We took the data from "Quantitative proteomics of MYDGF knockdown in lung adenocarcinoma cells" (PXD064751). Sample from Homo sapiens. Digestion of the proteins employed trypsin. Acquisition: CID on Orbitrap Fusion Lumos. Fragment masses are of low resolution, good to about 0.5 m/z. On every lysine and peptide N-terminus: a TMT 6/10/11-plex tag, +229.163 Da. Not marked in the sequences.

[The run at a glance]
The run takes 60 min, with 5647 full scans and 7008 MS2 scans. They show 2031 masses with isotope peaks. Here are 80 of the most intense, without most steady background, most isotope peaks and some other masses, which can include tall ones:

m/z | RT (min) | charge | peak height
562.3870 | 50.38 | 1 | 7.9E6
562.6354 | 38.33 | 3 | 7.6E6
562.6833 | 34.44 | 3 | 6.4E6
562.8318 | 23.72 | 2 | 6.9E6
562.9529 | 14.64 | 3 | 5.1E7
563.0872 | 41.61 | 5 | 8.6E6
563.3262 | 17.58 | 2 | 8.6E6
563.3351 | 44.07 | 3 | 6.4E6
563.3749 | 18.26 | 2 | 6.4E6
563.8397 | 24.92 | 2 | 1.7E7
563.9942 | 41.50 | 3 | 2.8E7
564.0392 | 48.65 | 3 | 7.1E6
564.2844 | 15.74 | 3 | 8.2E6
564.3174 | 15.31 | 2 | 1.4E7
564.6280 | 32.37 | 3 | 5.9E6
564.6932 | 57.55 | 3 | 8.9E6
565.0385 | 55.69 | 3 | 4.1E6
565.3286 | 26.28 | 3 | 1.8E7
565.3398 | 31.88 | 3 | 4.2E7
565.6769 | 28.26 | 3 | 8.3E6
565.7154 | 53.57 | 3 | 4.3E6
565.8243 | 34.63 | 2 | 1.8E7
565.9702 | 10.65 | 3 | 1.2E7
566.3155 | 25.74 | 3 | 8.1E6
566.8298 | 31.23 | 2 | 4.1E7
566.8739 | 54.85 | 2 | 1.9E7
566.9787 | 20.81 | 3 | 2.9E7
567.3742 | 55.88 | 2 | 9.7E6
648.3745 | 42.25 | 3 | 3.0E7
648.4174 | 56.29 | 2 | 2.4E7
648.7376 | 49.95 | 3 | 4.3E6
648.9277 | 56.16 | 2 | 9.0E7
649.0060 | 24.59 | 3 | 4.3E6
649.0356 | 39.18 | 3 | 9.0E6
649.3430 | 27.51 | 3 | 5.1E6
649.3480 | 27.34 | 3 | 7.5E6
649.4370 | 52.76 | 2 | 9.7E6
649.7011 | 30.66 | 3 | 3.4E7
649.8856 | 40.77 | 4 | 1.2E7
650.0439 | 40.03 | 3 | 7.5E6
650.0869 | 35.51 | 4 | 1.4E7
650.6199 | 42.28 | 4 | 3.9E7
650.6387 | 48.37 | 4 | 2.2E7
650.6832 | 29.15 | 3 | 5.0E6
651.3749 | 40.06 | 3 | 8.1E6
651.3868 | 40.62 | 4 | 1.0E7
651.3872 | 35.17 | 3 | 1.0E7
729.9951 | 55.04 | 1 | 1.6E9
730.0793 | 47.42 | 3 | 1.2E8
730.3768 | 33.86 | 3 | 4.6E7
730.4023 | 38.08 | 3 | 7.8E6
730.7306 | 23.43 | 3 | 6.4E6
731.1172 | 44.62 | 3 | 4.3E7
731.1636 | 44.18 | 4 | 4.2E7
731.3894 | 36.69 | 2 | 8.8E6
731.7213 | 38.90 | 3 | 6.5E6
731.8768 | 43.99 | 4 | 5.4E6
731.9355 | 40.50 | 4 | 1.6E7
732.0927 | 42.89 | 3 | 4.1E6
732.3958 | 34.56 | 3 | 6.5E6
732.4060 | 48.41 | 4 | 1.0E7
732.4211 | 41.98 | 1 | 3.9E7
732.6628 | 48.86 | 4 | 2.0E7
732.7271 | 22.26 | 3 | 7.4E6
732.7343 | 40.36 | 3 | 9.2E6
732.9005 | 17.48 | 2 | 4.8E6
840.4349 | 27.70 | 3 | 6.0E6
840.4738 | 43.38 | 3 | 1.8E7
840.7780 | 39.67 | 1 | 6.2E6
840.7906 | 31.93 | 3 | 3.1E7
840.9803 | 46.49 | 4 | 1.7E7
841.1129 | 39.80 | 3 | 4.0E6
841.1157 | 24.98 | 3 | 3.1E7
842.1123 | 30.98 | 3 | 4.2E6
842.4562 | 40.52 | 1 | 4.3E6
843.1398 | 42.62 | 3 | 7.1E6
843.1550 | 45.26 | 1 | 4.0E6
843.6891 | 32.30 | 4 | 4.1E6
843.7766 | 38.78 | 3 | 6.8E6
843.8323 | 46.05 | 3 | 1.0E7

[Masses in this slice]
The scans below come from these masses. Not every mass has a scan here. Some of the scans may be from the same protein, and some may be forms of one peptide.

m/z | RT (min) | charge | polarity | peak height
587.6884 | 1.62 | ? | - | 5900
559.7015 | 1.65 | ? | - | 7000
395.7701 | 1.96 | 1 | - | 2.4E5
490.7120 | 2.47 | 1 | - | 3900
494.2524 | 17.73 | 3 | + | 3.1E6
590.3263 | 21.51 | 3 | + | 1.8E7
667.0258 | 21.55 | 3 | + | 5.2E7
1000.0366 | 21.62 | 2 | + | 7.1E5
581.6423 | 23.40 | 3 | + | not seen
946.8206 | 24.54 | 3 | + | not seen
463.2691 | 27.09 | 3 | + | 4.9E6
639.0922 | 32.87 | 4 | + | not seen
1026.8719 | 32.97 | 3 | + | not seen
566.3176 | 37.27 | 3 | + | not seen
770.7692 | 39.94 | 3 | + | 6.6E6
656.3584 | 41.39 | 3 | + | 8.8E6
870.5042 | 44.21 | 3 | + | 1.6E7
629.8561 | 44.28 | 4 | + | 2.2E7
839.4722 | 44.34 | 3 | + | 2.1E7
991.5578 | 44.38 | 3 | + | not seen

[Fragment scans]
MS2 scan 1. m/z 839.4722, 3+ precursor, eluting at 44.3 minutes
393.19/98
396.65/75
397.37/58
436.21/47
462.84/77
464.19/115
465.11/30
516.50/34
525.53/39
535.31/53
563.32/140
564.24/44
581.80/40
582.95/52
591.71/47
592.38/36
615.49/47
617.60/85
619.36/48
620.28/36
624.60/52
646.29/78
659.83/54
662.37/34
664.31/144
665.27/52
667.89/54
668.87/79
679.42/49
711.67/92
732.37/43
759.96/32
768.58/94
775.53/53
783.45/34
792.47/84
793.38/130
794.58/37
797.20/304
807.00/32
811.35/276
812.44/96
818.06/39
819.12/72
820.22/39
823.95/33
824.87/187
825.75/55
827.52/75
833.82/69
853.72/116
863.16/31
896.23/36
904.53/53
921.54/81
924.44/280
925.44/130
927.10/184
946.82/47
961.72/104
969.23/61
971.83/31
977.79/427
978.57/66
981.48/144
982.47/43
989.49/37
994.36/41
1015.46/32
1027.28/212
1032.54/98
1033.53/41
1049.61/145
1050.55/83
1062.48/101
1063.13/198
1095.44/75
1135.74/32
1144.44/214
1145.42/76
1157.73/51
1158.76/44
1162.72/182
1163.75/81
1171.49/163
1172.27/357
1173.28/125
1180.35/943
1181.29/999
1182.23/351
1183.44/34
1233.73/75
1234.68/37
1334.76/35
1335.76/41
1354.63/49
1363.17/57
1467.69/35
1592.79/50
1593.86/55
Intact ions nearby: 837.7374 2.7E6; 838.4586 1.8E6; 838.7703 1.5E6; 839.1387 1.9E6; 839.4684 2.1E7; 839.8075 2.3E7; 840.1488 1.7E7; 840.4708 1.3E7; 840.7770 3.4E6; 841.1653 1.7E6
Peptide call: M[Dioxidation]AVTFIGNSTAIQELFKR, probability 0.90
From: Tubulin beta chain (TUBB, P07437)
Assignments: 679.42 [y3]; 792.47 [y4]; 921.54 [y5]; 1049.61 [y6]; 1162.72 [y7]; 581.80 [y7++]; 1233.73 [y8]; 617.60 [y8++]; 1334.76 [y9]; 667.89 [y9++]; 711.67 [y10++]; 768.58 [y11++]; 1592.79 [y12]; 797.20 [y12++]; 853.72 [y13++]; 927.10 [y14++]; 977.79 [y15++]; 1027.28 [y16++]; 1062.48 [y17++]; 393.19 [b1]; 464.19 [b2]; 563.32 [b3]; 664.31 [b4]; 811.35 [b5]; 924.44 [b6]; 981.48 [b7]; 1095.44 [b8]; 1354.63 [b11]; 1467.69 [b12]; 1171.49 [b17++]; 662.37 [y3-NH3]; 904.53 [y5-NH3]; 1032.54 [y6-NH3]; 793.38 [b5-H2O]; 436.21 [a2]; 535.31 [a3]; 465.11 [b2 iso1]; 564.24 [b3 iso1]; 665.27 [b4 iso1]; 794.58 [b5-H2O iso1]; 812.44 [b5 iso1]; 925.44 [b6 iso1]; 982.47 [b7 iso1]; 1033.53 [y6-NH3 iso1]; 1050.55 [y6 iso1]; 1163.75 [y7 iso1]; 1234.68 [y8 iso1]; 1593.86 [y12 iso1]

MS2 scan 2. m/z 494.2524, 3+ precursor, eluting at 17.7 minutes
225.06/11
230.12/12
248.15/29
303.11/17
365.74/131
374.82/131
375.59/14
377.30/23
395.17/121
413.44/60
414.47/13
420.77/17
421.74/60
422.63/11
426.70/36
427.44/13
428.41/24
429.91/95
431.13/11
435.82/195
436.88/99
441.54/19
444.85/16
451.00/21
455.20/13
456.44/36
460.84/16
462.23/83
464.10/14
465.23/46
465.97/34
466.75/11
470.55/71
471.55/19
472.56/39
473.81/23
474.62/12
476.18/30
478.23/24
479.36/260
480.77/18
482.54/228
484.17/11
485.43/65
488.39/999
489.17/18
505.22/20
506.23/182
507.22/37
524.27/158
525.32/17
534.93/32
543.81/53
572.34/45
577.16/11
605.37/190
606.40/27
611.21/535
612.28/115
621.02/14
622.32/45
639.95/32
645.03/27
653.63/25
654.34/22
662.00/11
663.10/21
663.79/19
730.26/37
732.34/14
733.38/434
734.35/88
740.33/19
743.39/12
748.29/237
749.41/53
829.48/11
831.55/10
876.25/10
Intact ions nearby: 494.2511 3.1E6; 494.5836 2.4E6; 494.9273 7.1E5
Peptide call: FEVQHSEGYR, probability 0.99
From: Nuclear distribution protein nudE homolog 1 (NDE1, Q9NXR1)
Assignments: 395.17 [y3]; 524.27 [y4]; 611.21 [y5]; 748.29 [y6]; 374.82 [y6++]; 377.30 [b1]; 506.23 [b2]; 605.37 [b3]; 733.38 [b4]; 435.82 [b5++]; 572.34 [b8++]; 730.26 [y6-H2O]; 365.74 [y6-H2O++]; 429.91 [y7-H2O++]; 478.23 [a2]; 479.36 [b6++ or y8-H2O++]; 525.32 [y4 iso1]; 606.40 [b3 iso1]; 612.28 [y5 iso1]; 734.35 [b4 iso1]; 749.41 [y6 iso1]

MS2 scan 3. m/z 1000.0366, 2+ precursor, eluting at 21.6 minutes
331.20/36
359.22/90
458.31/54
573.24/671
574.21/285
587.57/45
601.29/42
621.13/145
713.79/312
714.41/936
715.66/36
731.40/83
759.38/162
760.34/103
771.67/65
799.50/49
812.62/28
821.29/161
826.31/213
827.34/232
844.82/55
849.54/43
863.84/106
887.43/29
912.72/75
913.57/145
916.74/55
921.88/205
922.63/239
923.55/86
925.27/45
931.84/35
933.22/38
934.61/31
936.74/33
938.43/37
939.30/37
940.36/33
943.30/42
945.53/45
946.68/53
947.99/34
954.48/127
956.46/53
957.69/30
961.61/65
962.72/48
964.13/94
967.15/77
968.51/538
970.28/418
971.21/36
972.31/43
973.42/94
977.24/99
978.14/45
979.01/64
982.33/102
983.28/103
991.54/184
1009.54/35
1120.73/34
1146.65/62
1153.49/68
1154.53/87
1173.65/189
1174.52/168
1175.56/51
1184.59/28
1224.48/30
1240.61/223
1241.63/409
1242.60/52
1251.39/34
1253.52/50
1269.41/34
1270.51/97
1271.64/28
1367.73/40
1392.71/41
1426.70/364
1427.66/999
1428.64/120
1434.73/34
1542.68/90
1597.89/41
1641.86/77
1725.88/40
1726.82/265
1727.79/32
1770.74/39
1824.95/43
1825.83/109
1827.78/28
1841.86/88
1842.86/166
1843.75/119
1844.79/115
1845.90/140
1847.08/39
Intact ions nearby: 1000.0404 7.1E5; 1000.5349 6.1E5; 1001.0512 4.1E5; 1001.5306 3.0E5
Peptide call: EVDGEGKPYYEVR, probability 0.98
From: Dipeptidyl peptidase 3 (DPP3, Q9NY33)
Assignments: 826.31 [y6]; 1240.61 [y8]; 621.13 [y8++]; 1426.70 [y10]; 713.79 [y10++]; 359.22 [b1]; 458.31 [b2]; 573.24 [b3]; 759.38 [b5]; 1173.65 [b7]; 1270.51 [b8]; 1725.88 [b11]; 1824.95 [b12]; 331.20 [a1]; 731.40 [a5]; 574.21 [b3 iso1]; 760.34 [b5 iso1]; 1174.52 [b7 iso1]; 1271.64 [b8 iso1]

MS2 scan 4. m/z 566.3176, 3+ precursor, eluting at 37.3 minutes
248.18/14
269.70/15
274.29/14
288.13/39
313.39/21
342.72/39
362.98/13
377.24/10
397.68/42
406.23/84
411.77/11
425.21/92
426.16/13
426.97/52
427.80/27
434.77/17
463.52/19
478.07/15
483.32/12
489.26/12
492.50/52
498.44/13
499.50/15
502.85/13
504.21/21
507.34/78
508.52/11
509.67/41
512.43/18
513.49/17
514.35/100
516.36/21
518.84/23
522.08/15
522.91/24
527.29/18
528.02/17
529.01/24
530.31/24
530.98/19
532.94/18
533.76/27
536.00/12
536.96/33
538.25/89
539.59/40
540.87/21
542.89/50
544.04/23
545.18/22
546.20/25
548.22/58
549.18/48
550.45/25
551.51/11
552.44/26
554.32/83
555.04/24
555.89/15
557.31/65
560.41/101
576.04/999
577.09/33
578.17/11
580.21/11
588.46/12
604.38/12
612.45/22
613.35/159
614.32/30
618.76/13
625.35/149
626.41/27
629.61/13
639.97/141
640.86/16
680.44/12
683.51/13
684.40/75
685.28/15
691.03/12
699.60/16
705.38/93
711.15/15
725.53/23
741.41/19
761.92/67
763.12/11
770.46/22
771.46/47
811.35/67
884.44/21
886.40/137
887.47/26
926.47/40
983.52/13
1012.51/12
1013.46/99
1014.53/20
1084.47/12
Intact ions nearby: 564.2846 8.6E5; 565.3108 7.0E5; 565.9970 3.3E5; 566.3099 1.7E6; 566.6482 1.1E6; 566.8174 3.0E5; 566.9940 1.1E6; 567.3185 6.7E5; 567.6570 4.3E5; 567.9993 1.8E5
Peptide call: GINVASDWSIHLR, probability 0.99
From: Neutral alpha-glucosidase AB (GANAB, Q14697)
Assignments: 288.13 [y2]; 425.21 [y3]; 538.25 [y4]; 625.35 [y5]; 811.35 [y6]; 406.23 [y6++]; 926.47 [y7]; 1013.46 [y8]; 507.34 [y8++]; 542.89 [y9++]; 514.35 [b3]; 613.35 [b4]; 684.40 [b5]; 771.46 [b6]; 886.40 [b7]; 705.38 [b11++]; 761.92 [b12++]; 560.41 [precursor-H2O+++]; 426.16 [y3 iso1]; 614.32 [b4 iso1]; 626.41 [y5 iso1]; 685.28 [b5 iso1]; 887.47 [b7 iso1]; 1014.53 [y8 iso1]

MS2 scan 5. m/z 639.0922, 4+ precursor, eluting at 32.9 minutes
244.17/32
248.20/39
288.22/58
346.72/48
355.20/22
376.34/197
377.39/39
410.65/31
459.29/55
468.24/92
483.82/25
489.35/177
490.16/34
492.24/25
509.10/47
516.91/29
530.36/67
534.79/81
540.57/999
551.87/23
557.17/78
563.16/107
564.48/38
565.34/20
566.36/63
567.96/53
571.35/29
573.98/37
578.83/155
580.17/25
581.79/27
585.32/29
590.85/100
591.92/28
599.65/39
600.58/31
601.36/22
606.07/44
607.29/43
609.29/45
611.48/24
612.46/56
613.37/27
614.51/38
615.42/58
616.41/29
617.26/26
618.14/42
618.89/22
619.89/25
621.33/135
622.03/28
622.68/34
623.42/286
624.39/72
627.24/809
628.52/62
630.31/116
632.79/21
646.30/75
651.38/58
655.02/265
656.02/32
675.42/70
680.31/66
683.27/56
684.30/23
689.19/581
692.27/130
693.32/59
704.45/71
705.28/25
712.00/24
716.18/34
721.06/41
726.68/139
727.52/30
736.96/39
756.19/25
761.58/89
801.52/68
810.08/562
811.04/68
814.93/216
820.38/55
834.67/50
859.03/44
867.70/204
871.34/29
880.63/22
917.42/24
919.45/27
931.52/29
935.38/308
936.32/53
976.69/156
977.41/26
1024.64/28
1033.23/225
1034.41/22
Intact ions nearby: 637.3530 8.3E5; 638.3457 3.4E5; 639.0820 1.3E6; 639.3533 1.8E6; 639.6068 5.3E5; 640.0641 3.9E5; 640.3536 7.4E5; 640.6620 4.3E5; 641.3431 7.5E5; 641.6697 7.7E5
Peptide call: M[Oxidation]DAEQDPNVQVDHLNLLK, probability 0.99
From: Nucleobindin-1 (NUCB1, Q02818)
Assignments: 376.34 [y1]; 489.35 [y2]; 590.85 [y8++]; 655.02 [y9++]; 761.58 [y11++]; 810.08 [y12++]; 540.57 [y12+++]; 867.70 [y13++]; 578.83 [y13+++]; 621.33 [y14+++]; 726.68 [y17+++]; 492.24 [b2]; 563.16 [b3]; 692.27 [b4]; 820.38 [b5]; 935.38 [b6]; 468.24 [b6++]; 623.42 [b9++]; 976.69 [b15++]; 1033.23 [b16++]; 377.39 [y1 iso1]; 490.16 [y2 iso1]; 693.32 [b4 iso1]; 936.32 [b6 iso1]

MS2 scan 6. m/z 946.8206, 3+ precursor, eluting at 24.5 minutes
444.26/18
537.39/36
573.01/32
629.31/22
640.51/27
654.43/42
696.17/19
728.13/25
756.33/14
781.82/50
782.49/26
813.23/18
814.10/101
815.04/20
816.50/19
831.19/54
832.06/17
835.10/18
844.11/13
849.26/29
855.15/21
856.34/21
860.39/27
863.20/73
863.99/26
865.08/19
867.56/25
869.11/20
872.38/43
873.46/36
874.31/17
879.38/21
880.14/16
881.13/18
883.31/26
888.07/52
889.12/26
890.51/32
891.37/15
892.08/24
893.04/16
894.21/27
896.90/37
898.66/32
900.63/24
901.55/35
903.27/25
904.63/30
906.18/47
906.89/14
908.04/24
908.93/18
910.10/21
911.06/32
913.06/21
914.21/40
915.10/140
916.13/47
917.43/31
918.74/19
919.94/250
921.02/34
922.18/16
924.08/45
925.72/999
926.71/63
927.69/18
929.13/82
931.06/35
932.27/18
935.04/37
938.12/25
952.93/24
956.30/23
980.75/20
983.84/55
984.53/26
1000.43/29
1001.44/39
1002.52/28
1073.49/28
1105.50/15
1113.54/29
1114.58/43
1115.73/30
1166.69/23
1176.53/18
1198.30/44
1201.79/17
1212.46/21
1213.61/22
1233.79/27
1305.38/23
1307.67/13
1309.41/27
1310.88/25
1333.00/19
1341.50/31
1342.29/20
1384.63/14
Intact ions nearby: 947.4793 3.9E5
Peptide call: EEVKEAYM[Oxidation]GNVLQ[Deamidated]GGEGQAPTR, probability 0.50 or EEVKEAYM[Oxidation]GN[Deamidated]VLQGGEGQAPTR, probability 0.35
From: Acetyl-CoA acetyltransferase, mitochondrial (ACAT1, P24752)
Assignments (best match): 629.31 [y6]; 872.38 [y9]; 1001.44 [y10]; 1114.58 [y11]; 1213.61 [y12]; 1073.49 [b5]; 919.94 [b12++]; 1002.52 [y10 iso1]; 1115.73 [y11 iso1]

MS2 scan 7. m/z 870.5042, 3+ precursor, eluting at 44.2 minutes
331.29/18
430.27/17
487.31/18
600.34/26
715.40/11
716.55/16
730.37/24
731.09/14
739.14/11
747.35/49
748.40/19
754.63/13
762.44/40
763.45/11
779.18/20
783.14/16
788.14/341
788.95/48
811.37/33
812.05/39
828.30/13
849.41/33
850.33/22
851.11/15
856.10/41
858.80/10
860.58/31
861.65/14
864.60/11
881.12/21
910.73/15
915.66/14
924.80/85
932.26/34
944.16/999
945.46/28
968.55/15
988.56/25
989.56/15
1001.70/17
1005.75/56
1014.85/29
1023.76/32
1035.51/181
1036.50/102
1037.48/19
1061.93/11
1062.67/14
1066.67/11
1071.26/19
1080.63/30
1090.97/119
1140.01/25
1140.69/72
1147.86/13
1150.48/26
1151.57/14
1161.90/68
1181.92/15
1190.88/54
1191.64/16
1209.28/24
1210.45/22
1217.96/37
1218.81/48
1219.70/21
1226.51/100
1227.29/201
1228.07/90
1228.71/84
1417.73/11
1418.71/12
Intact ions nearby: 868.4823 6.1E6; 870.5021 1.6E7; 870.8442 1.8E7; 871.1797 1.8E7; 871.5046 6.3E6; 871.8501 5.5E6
Peptide call: TVGLFLQGGKDWSPTLYIR, probability 0.99
From: Glycerol-3-phosphate dehydrogenase, mitochondrial (GPD2, P43304)
Assignments: 762.44 [y6]; 849.41 [y7]; 1035.51 [y8]; 1150.48 [y9]; 811.37 [y12++]; 932.26 [y14++]; 1005.75 [y15++]; 1090.97 [y17++]; 1140.01 [y18++]; 600.34 [b4]; 747.35 [b5]; 860.58 [b6]; 988.56 [b7]; 788.14 [b11++]; 881.12 [b12++]; 924.80 [b13++]; 1023.76 [b15++]; 1161.90 [b17++]; 1209.28 [b18-H2O++]; 748.40 [b5 iso1]; 763.45 [y6 iso1]; 850.33 [y7 iso1]; 861.65 [b6 iso1]; 989.56 [b7 iso1]; 1036.50 [y8 iso1]; 1151.57 [y9 iso1]

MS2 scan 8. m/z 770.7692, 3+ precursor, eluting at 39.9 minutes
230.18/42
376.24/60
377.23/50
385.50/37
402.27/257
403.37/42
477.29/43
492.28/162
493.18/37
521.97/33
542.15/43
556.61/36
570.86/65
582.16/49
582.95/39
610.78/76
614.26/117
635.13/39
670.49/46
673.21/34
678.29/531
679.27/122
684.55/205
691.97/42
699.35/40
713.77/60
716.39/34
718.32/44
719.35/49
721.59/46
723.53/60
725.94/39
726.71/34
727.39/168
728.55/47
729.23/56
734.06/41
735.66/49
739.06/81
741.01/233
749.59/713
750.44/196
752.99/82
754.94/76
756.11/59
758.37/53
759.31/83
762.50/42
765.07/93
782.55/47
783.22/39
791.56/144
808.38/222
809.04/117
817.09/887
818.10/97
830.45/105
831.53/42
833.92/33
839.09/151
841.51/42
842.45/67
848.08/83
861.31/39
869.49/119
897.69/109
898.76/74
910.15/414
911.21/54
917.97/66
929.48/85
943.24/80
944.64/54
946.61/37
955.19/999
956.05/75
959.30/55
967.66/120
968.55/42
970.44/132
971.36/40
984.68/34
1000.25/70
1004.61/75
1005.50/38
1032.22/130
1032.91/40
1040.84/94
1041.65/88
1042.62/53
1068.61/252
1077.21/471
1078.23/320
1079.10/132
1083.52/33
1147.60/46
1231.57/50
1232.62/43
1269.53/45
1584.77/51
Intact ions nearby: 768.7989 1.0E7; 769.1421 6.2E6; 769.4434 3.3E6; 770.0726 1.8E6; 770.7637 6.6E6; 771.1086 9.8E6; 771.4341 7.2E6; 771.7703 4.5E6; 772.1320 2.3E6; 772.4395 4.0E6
Peptide call: FDADQKGFITIVDVQR, probability 0.99
From: Glycerol-3-phosphate dehydrogenase, mitochondrial (GPD2, P43304)
Assignments: 402.27 [y3]; 830.45 [y7]; 1147.60 [y10]; 752.99 [y11++]; 817.09 [y12++]; 910.15 [y14++]; 967.66 [y15++]; 492.28 [b2]; 678.29 [b4]; 684.55 [b8++]; 741.01 [b9++]; 791.56 [b10++]; 848.08 [b11++]; 897.69 [b12++]; 955.19 [b13++]; 1004.61 [b14++]; 1068.61 [b15++]; 839.09 [b11-H2O++]; 765.07 [precursor-H2O+++]; 403.37 [y3 iso1]; 493.18 [b2 iso1]; 679.27 [b4 iso1]; 831.53 [y7 iso1]

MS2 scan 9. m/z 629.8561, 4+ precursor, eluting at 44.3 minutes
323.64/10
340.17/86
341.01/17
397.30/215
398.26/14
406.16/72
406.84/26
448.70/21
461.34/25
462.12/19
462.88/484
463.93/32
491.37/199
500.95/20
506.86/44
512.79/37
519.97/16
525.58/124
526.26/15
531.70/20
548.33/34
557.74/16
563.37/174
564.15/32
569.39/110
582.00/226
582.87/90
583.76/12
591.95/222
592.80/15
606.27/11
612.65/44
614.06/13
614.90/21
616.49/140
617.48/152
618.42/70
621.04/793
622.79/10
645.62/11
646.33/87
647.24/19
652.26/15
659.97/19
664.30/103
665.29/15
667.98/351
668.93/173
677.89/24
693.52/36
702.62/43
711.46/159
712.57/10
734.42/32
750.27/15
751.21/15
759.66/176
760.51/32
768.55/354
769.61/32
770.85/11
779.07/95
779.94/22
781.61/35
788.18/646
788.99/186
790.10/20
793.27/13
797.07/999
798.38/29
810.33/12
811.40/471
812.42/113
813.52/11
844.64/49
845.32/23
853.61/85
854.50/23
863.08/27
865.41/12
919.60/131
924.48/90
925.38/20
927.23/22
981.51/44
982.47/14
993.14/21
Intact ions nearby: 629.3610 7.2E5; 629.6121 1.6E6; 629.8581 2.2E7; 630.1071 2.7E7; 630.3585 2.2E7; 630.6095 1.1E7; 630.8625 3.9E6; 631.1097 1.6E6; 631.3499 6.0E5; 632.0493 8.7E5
The same neutral mass as scan 1, in a different charge state and at about the same time. Recurring here: that scan's y7++, y8++, y9++, y10++, y11++, y12++, y13++ and y14++.
Peptide call: M[Dioxidation]AVTFIGNSTAIQELFKR, probability 0.80
From: Tubulin beta chain (TUBB, P07437), if the peptide is right
Assignments: 340.17 [y3++]; 582.00 [y7++]; 617.48 [y8++]; 667.98 [y9++]; 711.46 [y10++]; 768.55 [y11++]; 797.07 [y12++]; 853.61 [y13++]; 569.39 [y13+++]; 927.23 [y14++]; 563.37 [b3]; 664.30 [b4]; 811.40 [b5]; 924.48 [b6]; 462.88 [b6++]; 981.51 [b7]; 491.37 [b7++]; 591.95 [b9++]; 677.89 [b11++]; 734.42 [b12++]; 798.38 [b13++]; 863.08 [b14++]; 919.60 [b15++]; 993.14 [b16++]; 759.66 [y11-H2O++]; 646.33 [b4-H2O or y15-H2O+++]; 665.29 [b4 iso1]; 812.42 [b5 iso1]; 925.38 [b6 iso1]; 982.47 [b7 iso1]

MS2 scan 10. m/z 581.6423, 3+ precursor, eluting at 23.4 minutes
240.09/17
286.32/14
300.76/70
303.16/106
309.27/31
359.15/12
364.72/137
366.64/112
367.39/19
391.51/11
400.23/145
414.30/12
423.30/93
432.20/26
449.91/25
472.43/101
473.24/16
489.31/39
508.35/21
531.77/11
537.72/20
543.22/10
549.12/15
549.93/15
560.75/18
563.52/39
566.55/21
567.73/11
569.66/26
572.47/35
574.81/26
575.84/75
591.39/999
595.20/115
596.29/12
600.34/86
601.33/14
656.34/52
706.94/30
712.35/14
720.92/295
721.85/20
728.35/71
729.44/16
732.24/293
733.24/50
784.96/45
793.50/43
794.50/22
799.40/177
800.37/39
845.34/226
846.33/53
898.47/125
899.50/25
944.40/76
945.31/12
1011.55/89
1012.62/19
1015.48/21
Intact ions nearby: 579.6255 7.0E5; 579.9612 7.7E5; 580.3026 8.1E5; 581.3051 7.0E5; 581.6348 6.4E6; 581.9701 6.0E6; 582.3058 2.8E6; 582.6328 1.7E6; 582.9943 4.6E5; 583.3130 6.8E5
Peptide call: ELQQAVLHM[Dioxidation]EQR, probability 0.90
From: Nucleobindin-1 (NUCB1, Q02818)
Assignments: 303.16 [y2]; 432.20 [y3]; 595.20 [y4]; 732.24 [y5]; 366.64 [y5++]; 845.34 [y6]; 423.30 [y6++]; 944.40 [y7]; 1015.48 [y8]; 508.35 [y8++]; 600.34 [b3]; 728.35 [b4]; 364.72 [b4++]; 799.40 [b5]; 400.23 [b5++]; 898.47 [b6]; 449.91 [b6++]; 1011.55 [b7]; 574.81 [b8++]; 656.34 [b9++]; 720.92 [b10++]; 784.96 [b11++]; 472.43 [b2 or y7++]; 596.29 [y4 iso1]; 601.33 [b3 iso1]; 729.44 [b4 iso1]; 733.24 [y5 iso1]; 800.37 [b5 iso1]; 846.33 [y6 iso1]; 899.50 [b6 iso1]; 945.31 [y7 iso1]; 1012.62 [b7 iso1]

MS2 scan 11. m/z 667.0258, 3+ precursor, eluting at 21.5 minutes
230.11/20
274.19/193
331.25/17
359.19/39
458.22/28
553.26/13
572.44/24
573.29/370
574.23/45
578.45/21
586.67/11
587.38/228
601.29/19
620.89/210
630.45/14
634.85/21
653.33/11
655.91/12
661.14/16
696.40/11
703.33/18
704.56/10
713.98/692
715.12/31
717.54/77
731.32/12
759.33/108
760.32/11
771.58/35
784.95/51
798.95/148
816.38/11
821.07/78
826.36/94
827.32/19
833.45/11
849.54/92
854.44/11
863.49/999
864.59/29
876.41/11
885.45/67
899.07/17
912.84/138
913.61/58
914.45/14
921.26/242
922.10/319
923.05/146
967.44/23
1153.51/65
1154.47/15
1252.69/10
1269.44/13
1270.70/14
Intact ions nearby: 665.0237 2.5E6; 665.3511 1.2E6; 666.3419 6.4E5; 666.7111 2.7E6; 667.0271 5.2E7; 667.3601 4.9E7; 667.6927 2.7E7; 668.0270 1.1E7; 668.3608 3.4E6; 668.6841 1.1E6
The same neutral mass as scan 3, in a different charge state and at about the same time. Recurring here: scan 3's b1, b2, b3, b5, b8, y6, y8++ and y10++.
Peptide call: EVDGEGKPYYEVR, probability 0.99
From: Dipeptidyl peptidase 3 (DPP3, Q9NY33)
Assignments: 274.19 [y2]; 826.36 [y6]; 620.89 [y8++]; 713.98 [y10++]; 771.58 [y11++]; 821.07 [y12++]; 359.19 [b1]; 458.22 [b2]; 573.29 [b3]; 759.33 [b5]; 816.38 [b6]; 587.38 [b7++]; 1270.70 [b8]; 717.54 [b9++]; 798.95 [b10++]; 863.49 [b11++]; 912.84 [b12++]; 578.45 [b7-H2O++]; 574.23 [b3 iso1]; 760.32 [b5 iso1]; 827.32 [y6 iso1]

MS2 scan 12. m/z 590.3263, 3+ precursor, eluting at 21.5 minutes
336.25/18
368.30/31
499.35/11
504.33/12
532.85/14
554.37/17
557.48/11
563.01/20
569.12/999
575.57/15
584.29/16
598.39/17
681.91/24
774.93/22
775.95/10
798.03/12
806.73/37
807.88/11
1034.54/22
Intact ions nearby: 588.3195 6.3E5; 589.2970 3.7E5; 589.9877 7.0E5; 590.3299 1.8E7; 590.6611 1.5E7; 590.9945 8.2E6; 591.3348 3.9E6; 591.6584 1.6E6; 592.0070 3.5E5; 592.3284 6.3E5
Peptide call: GIVVYTGDRTVM[Oxidation]GR, probability 0.90
From: Sodium/potassium-transporting ATPase subunit alpha-1 (ATP1A1, P05023)
Assignments: 368.30 [y6++]; 1034.54 [b8]

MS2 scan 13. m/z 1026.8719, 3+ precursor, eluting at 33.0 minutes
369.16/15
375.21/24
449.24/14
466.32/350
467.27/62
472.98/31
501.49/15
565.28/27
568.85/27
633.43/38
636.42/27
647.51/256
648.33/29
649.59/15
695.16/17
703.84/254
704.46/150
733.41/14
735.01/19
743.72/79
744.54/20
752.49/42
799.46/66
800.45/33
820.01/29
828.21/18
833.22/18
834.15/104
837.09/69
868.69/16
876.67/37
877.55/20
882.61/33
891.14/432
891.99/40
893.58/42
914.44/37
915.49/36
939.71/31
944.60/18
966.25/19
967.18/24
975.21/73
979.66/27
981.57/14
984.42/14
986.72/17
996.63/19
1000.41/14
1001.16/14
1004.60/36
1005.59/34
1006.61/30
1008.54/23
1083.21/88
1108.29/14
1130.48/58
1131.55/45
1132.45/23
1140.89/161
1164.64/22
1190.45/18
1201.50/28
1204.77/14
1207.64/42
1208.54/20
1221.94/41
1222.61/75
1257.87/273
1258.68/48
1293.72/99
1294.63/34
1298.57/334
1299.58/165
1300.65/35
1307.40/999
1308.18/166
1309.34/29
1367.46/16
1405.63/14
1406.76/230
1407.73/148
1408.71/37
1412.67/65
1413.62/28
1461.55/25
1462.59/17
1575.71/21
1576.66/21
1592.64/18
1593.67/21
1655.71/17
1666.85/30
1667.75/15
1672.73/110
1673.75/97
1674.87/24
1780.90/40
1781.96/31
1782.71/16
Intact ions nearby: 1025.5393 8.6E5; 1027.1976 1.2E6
Peptide call: VKEEGYELPYNPATDDYAVPPPR, probability 0.99
From: Docking protein 1 (DOK1, Q99704)
Assignments: 466.32 [y4]; 565.28 [y5]; 636.42 [y6]; 799.46 [y7]; 914.44 [y8]; 1130.48 [y10]; 1201.50 [y11]; 1298.57 [y12]; 1412.67 [y13]; 1575.71 [y14]; 1672.73 [y15]; 837.09 [y15++]; 893.58 [y16++]; 944.60 [b4]; 472.98 [b4++]; 1164.64 [b6]; 1293.72 [b7]; 647.51 [b7++]; 1406.76 [b8]; 703.84 [b8++]; 752.49 [b9++]; 1666.85 [b10]; 834.15 [b10++]; 1780.90 [b11]; 891.14 [b11++]; 939.71 [b12++]; 975.21 [b13++]; 1083.21 [b15++]; 1140.89 [b16++]; 1257.87 [b18++]; 1307.40 [b19++]; 467.27 [y4 iso1]; 800.45 [y7 iso1]; 1294.63 [b7 iso1]; 1299.58 [y12 iso1]; 1407.73 [b8 iso1]; 1413.62 [y13 iso1]; 1576.66 [y14 iso1]; 1667.75 [b10 iso1]; 1673.75 [y15 iso1]; 1781.96 [b11 iso1]

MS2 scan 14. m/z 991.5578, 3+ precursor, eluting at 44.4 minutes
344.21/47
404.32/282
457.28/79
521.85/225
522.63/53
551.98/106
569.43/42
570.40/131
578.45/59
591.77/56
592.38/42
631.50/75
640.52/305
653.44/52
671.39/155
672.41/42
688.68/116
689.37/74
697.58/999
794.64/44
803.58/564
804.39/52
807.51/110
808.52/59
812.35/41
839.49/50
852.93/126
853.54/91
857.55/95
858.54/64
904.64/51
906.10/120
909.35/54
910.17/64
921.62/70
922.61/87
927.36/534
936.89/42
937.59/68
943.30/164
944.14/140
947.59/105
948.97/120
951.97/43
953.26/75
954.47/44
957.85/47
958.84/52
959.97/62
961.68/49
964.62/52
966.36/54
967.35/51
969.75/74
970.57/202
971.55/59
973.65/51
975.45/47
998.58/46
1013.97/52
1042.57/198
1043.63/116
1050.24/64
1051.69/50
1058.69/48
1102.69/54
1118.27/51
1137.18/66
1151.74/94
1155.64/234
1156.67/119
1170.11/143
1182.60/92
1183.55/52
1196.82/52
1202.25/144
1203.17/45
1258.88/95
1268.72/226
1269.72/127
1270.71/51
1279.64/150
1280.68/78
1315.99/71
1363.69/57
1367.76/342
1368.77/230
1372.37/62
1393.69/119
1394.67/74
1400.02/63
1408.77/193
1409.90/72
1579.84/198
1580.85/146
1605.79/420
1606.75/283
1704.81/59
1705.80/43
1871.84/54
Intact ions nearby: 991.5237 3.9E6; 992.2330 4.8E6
Peptide call: NLLTWQGLIVPDNPPYDKGAFR, probability 0.99
From: Ubiquitin-conjugating enzyme E2 L3 (UBE2L3, P68036)
Assignments: 807.51 [y5]; 404.32 [y5++]; 922.61 [y6]; 1182.60 [y8]; 591.77 [y8++]; 1279.64 [y9]; 640.52 [y9++]; 1393.69 [y10]; 697.58 [y10++]; 1605.79 [y12]; 803.58 [y12++]; 1704.81 [y13]; 852.93 [y13++]; 1058.69 [y17++]; 1151.74 [y18++]; 1202.25 [y19++]; 1258.88 [y20++]; 344.21 [b1]; 457.28 [b2]; 570.40 [b3]; 671.39 [b4]; 857.55 [b5]; 1042.57 [b7]; 521.85 [b7++]; 1155.64 [b8]; 1268.72 [b9]; 1367.76 [b10]; 1579.84 [b12]; 653.44 [b4-H2O]; 672.41 [b4 iso1]; 808.52 [y5 iso1]; 858.54 [b5 iso1]; 1043.63 [b7 iso1]; 1156.67 [b8 iso1]; 1183.55 [y8 iso1]; 1269.72 [b9 iso1]; 1280.68 [y9 iso1]; 1368.77 [b10 iso1]; 1394.67 [y10 iso1]; 1580.85 [b12 iso1]; 1606.75 [y12 iso1]; 1705.80 [y13 iso1]

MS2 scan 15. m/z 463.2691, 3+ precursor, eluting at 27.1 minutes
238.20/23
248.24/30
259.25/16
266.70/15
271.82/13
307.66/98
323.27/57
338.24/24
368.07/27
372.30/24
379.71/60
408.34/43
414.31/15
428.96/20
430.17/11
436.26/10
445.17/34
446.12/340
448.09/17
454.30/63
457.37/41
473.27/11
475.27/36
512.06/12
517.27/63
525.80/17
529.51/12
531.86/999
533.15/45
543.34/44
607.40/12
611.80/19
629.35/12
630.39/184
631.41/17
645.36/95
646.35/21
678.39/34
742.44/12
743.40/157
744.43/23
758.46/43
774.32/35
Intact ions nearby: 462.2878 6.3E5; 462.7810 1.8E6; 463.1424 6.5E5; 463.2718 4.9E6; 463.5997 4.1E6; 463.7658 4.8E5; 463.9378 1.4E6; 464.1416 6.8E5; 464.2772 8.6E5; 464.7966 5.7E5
Peptide call: TDAILLGHYR, probability 0.99
From: F-box only protein 9 (FBXO9, Q9UK97)
Assignments: 338.24 [y2]; 475.27 [y3]; 238.20 [y3++]; 645.36 [y5]; 323.27 [y5++]; 758.46 [y6]; 379.71 [y6++]; 446.12 [b2]; 517.27 [b3]; 630.39 [b4]; 743.40 [b5]; 372.30 [b5++]; 631.41 [b4 iso1]; 646.35 [y5 iso1]; 744.43 [b5 iso1]

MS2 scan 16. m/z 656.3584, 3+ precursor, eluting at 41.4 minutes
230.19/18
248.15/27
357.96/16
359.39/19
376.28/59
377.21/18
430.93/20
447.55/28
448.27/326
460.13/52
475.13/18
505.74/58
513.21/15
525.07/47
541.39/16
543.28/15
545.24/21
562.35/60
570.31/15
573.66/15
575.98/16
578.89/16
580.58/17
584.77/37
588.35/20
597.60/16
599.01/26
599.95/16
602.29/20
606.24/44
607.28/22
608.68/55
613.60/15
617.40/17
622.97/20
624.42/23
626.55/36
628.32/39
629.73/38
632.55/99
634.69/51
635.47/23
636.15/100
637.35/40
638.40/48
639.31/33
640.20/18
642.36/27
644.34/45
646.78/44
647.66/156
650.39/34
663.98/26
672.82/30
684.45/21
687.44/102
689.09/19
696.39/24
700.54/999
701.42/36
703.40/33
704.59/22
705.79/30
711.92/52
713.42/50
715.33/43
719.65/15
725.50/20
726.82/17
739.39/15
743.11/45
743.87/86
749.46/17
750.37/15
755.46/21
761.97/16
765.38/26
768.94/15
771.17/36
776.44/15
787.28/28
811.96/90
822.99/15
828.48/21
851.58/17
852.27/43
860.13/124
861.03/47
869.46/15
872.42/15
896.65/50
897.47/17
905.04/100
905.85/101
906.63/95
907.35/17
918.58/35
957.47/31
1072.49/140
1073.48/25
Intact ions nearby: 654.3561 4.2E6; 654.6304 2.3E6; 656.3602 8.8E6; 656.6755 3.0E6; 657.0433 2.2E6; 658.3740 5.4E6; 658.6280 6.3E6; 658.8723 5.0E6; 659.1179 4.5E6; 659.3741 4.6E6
Peptide call: DVIVDFTQEEWK, probability 0.90
From: Zinc finger protein 184 (ZNF184, Q99676)
Assignments: 376.28 [y1]; 562.35 [y2]; 599.01 [y7++]; 811.96 [y11++]; 918.58 [b6]; 638.40 [b4-H2O]; 647.66 [y8-H2O++ or y8-NH3++]; 377.21 [y1 iso1]

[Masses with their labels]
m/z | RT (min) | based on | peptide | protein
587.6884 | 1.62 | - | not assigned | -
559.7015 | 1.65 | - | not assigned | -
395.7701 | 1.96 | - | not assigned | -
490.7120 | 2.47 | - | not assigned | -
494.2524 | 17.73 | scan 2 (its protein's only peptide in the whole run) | FEVQHSEGYR | NDE1 (rests on one peptide)
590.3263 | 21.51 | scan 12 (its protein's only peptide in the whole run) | GIVVYTGDRTVM[Oxidation]GR | ATP1A1 (rests on one peptide)
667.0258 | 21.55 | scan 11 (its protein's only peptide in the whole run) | EVDGEGKPYYEVR | DPP3 (rests on one peptide)
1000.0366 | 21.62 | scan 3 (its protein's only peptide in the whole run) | EVDGEGKPYYEVR | DPP3 (rests on one peptide)
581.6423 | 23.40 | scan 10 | ELQQAVLHM[Dioxidation]EQR | NUCB1
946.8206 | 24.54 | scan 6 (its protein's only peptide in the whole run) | EEVKEAYM[Oxidation]GNVLQ[Deamidated]GGEGQAPTR (site uncertain) | ACAT1 (rests on one peptide)
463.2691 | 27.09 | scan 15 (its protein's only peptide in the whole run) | TDAILLGHYR | FBXO9 (rests on one peptide)
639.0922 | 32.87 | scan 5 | M[Oxidation]DAEQDPNVQVDHLNLLK | NUCB1
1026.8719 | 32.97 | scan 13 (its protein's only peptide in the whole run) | VKEEGYELPYNPATDDYAVPPPR | DOK1 (rests on one peptide)
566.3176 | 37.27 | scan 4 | GINVASDWSIHLR | GANAB
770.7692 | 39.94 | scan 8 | FDADQKGFITIVDVQR | GPD2
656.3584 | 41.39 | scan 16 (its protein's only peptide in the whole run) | DVIVDFTQEEWK | ZNF184 (rests on one peptide)
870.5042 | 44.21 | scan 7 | TVGLFLQGGKDWSPTLYIR | GPD2
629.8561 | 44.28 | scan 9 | M[Dioxidation]AVTFIGNSTAIQELFKR (uncertain) | TUBB, if the peptide is right
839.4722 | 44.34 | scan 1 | M[Dioxidation]AVTFIGNSTAIQELFKR | TUBB
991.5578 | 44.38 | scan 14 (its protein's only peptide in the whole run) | NLLTWQGLIVPDNPPYDKGAFR | UBE2L3 (rests on one peptide)

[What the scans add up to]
- Scans 5 and 10: 2 peptides of Nucleobindin-1 (NUCB1, Q02818). These scans cover residues 119-136 and 388-399 of its 461 residues.
- Scans 7 and 8: 2 peptides of Glycerol-3-phosphate dehydrogenase, mitochondrial (GPD2, P43304). These scans cover residues 464-482 and 635-650 of its 727 residues.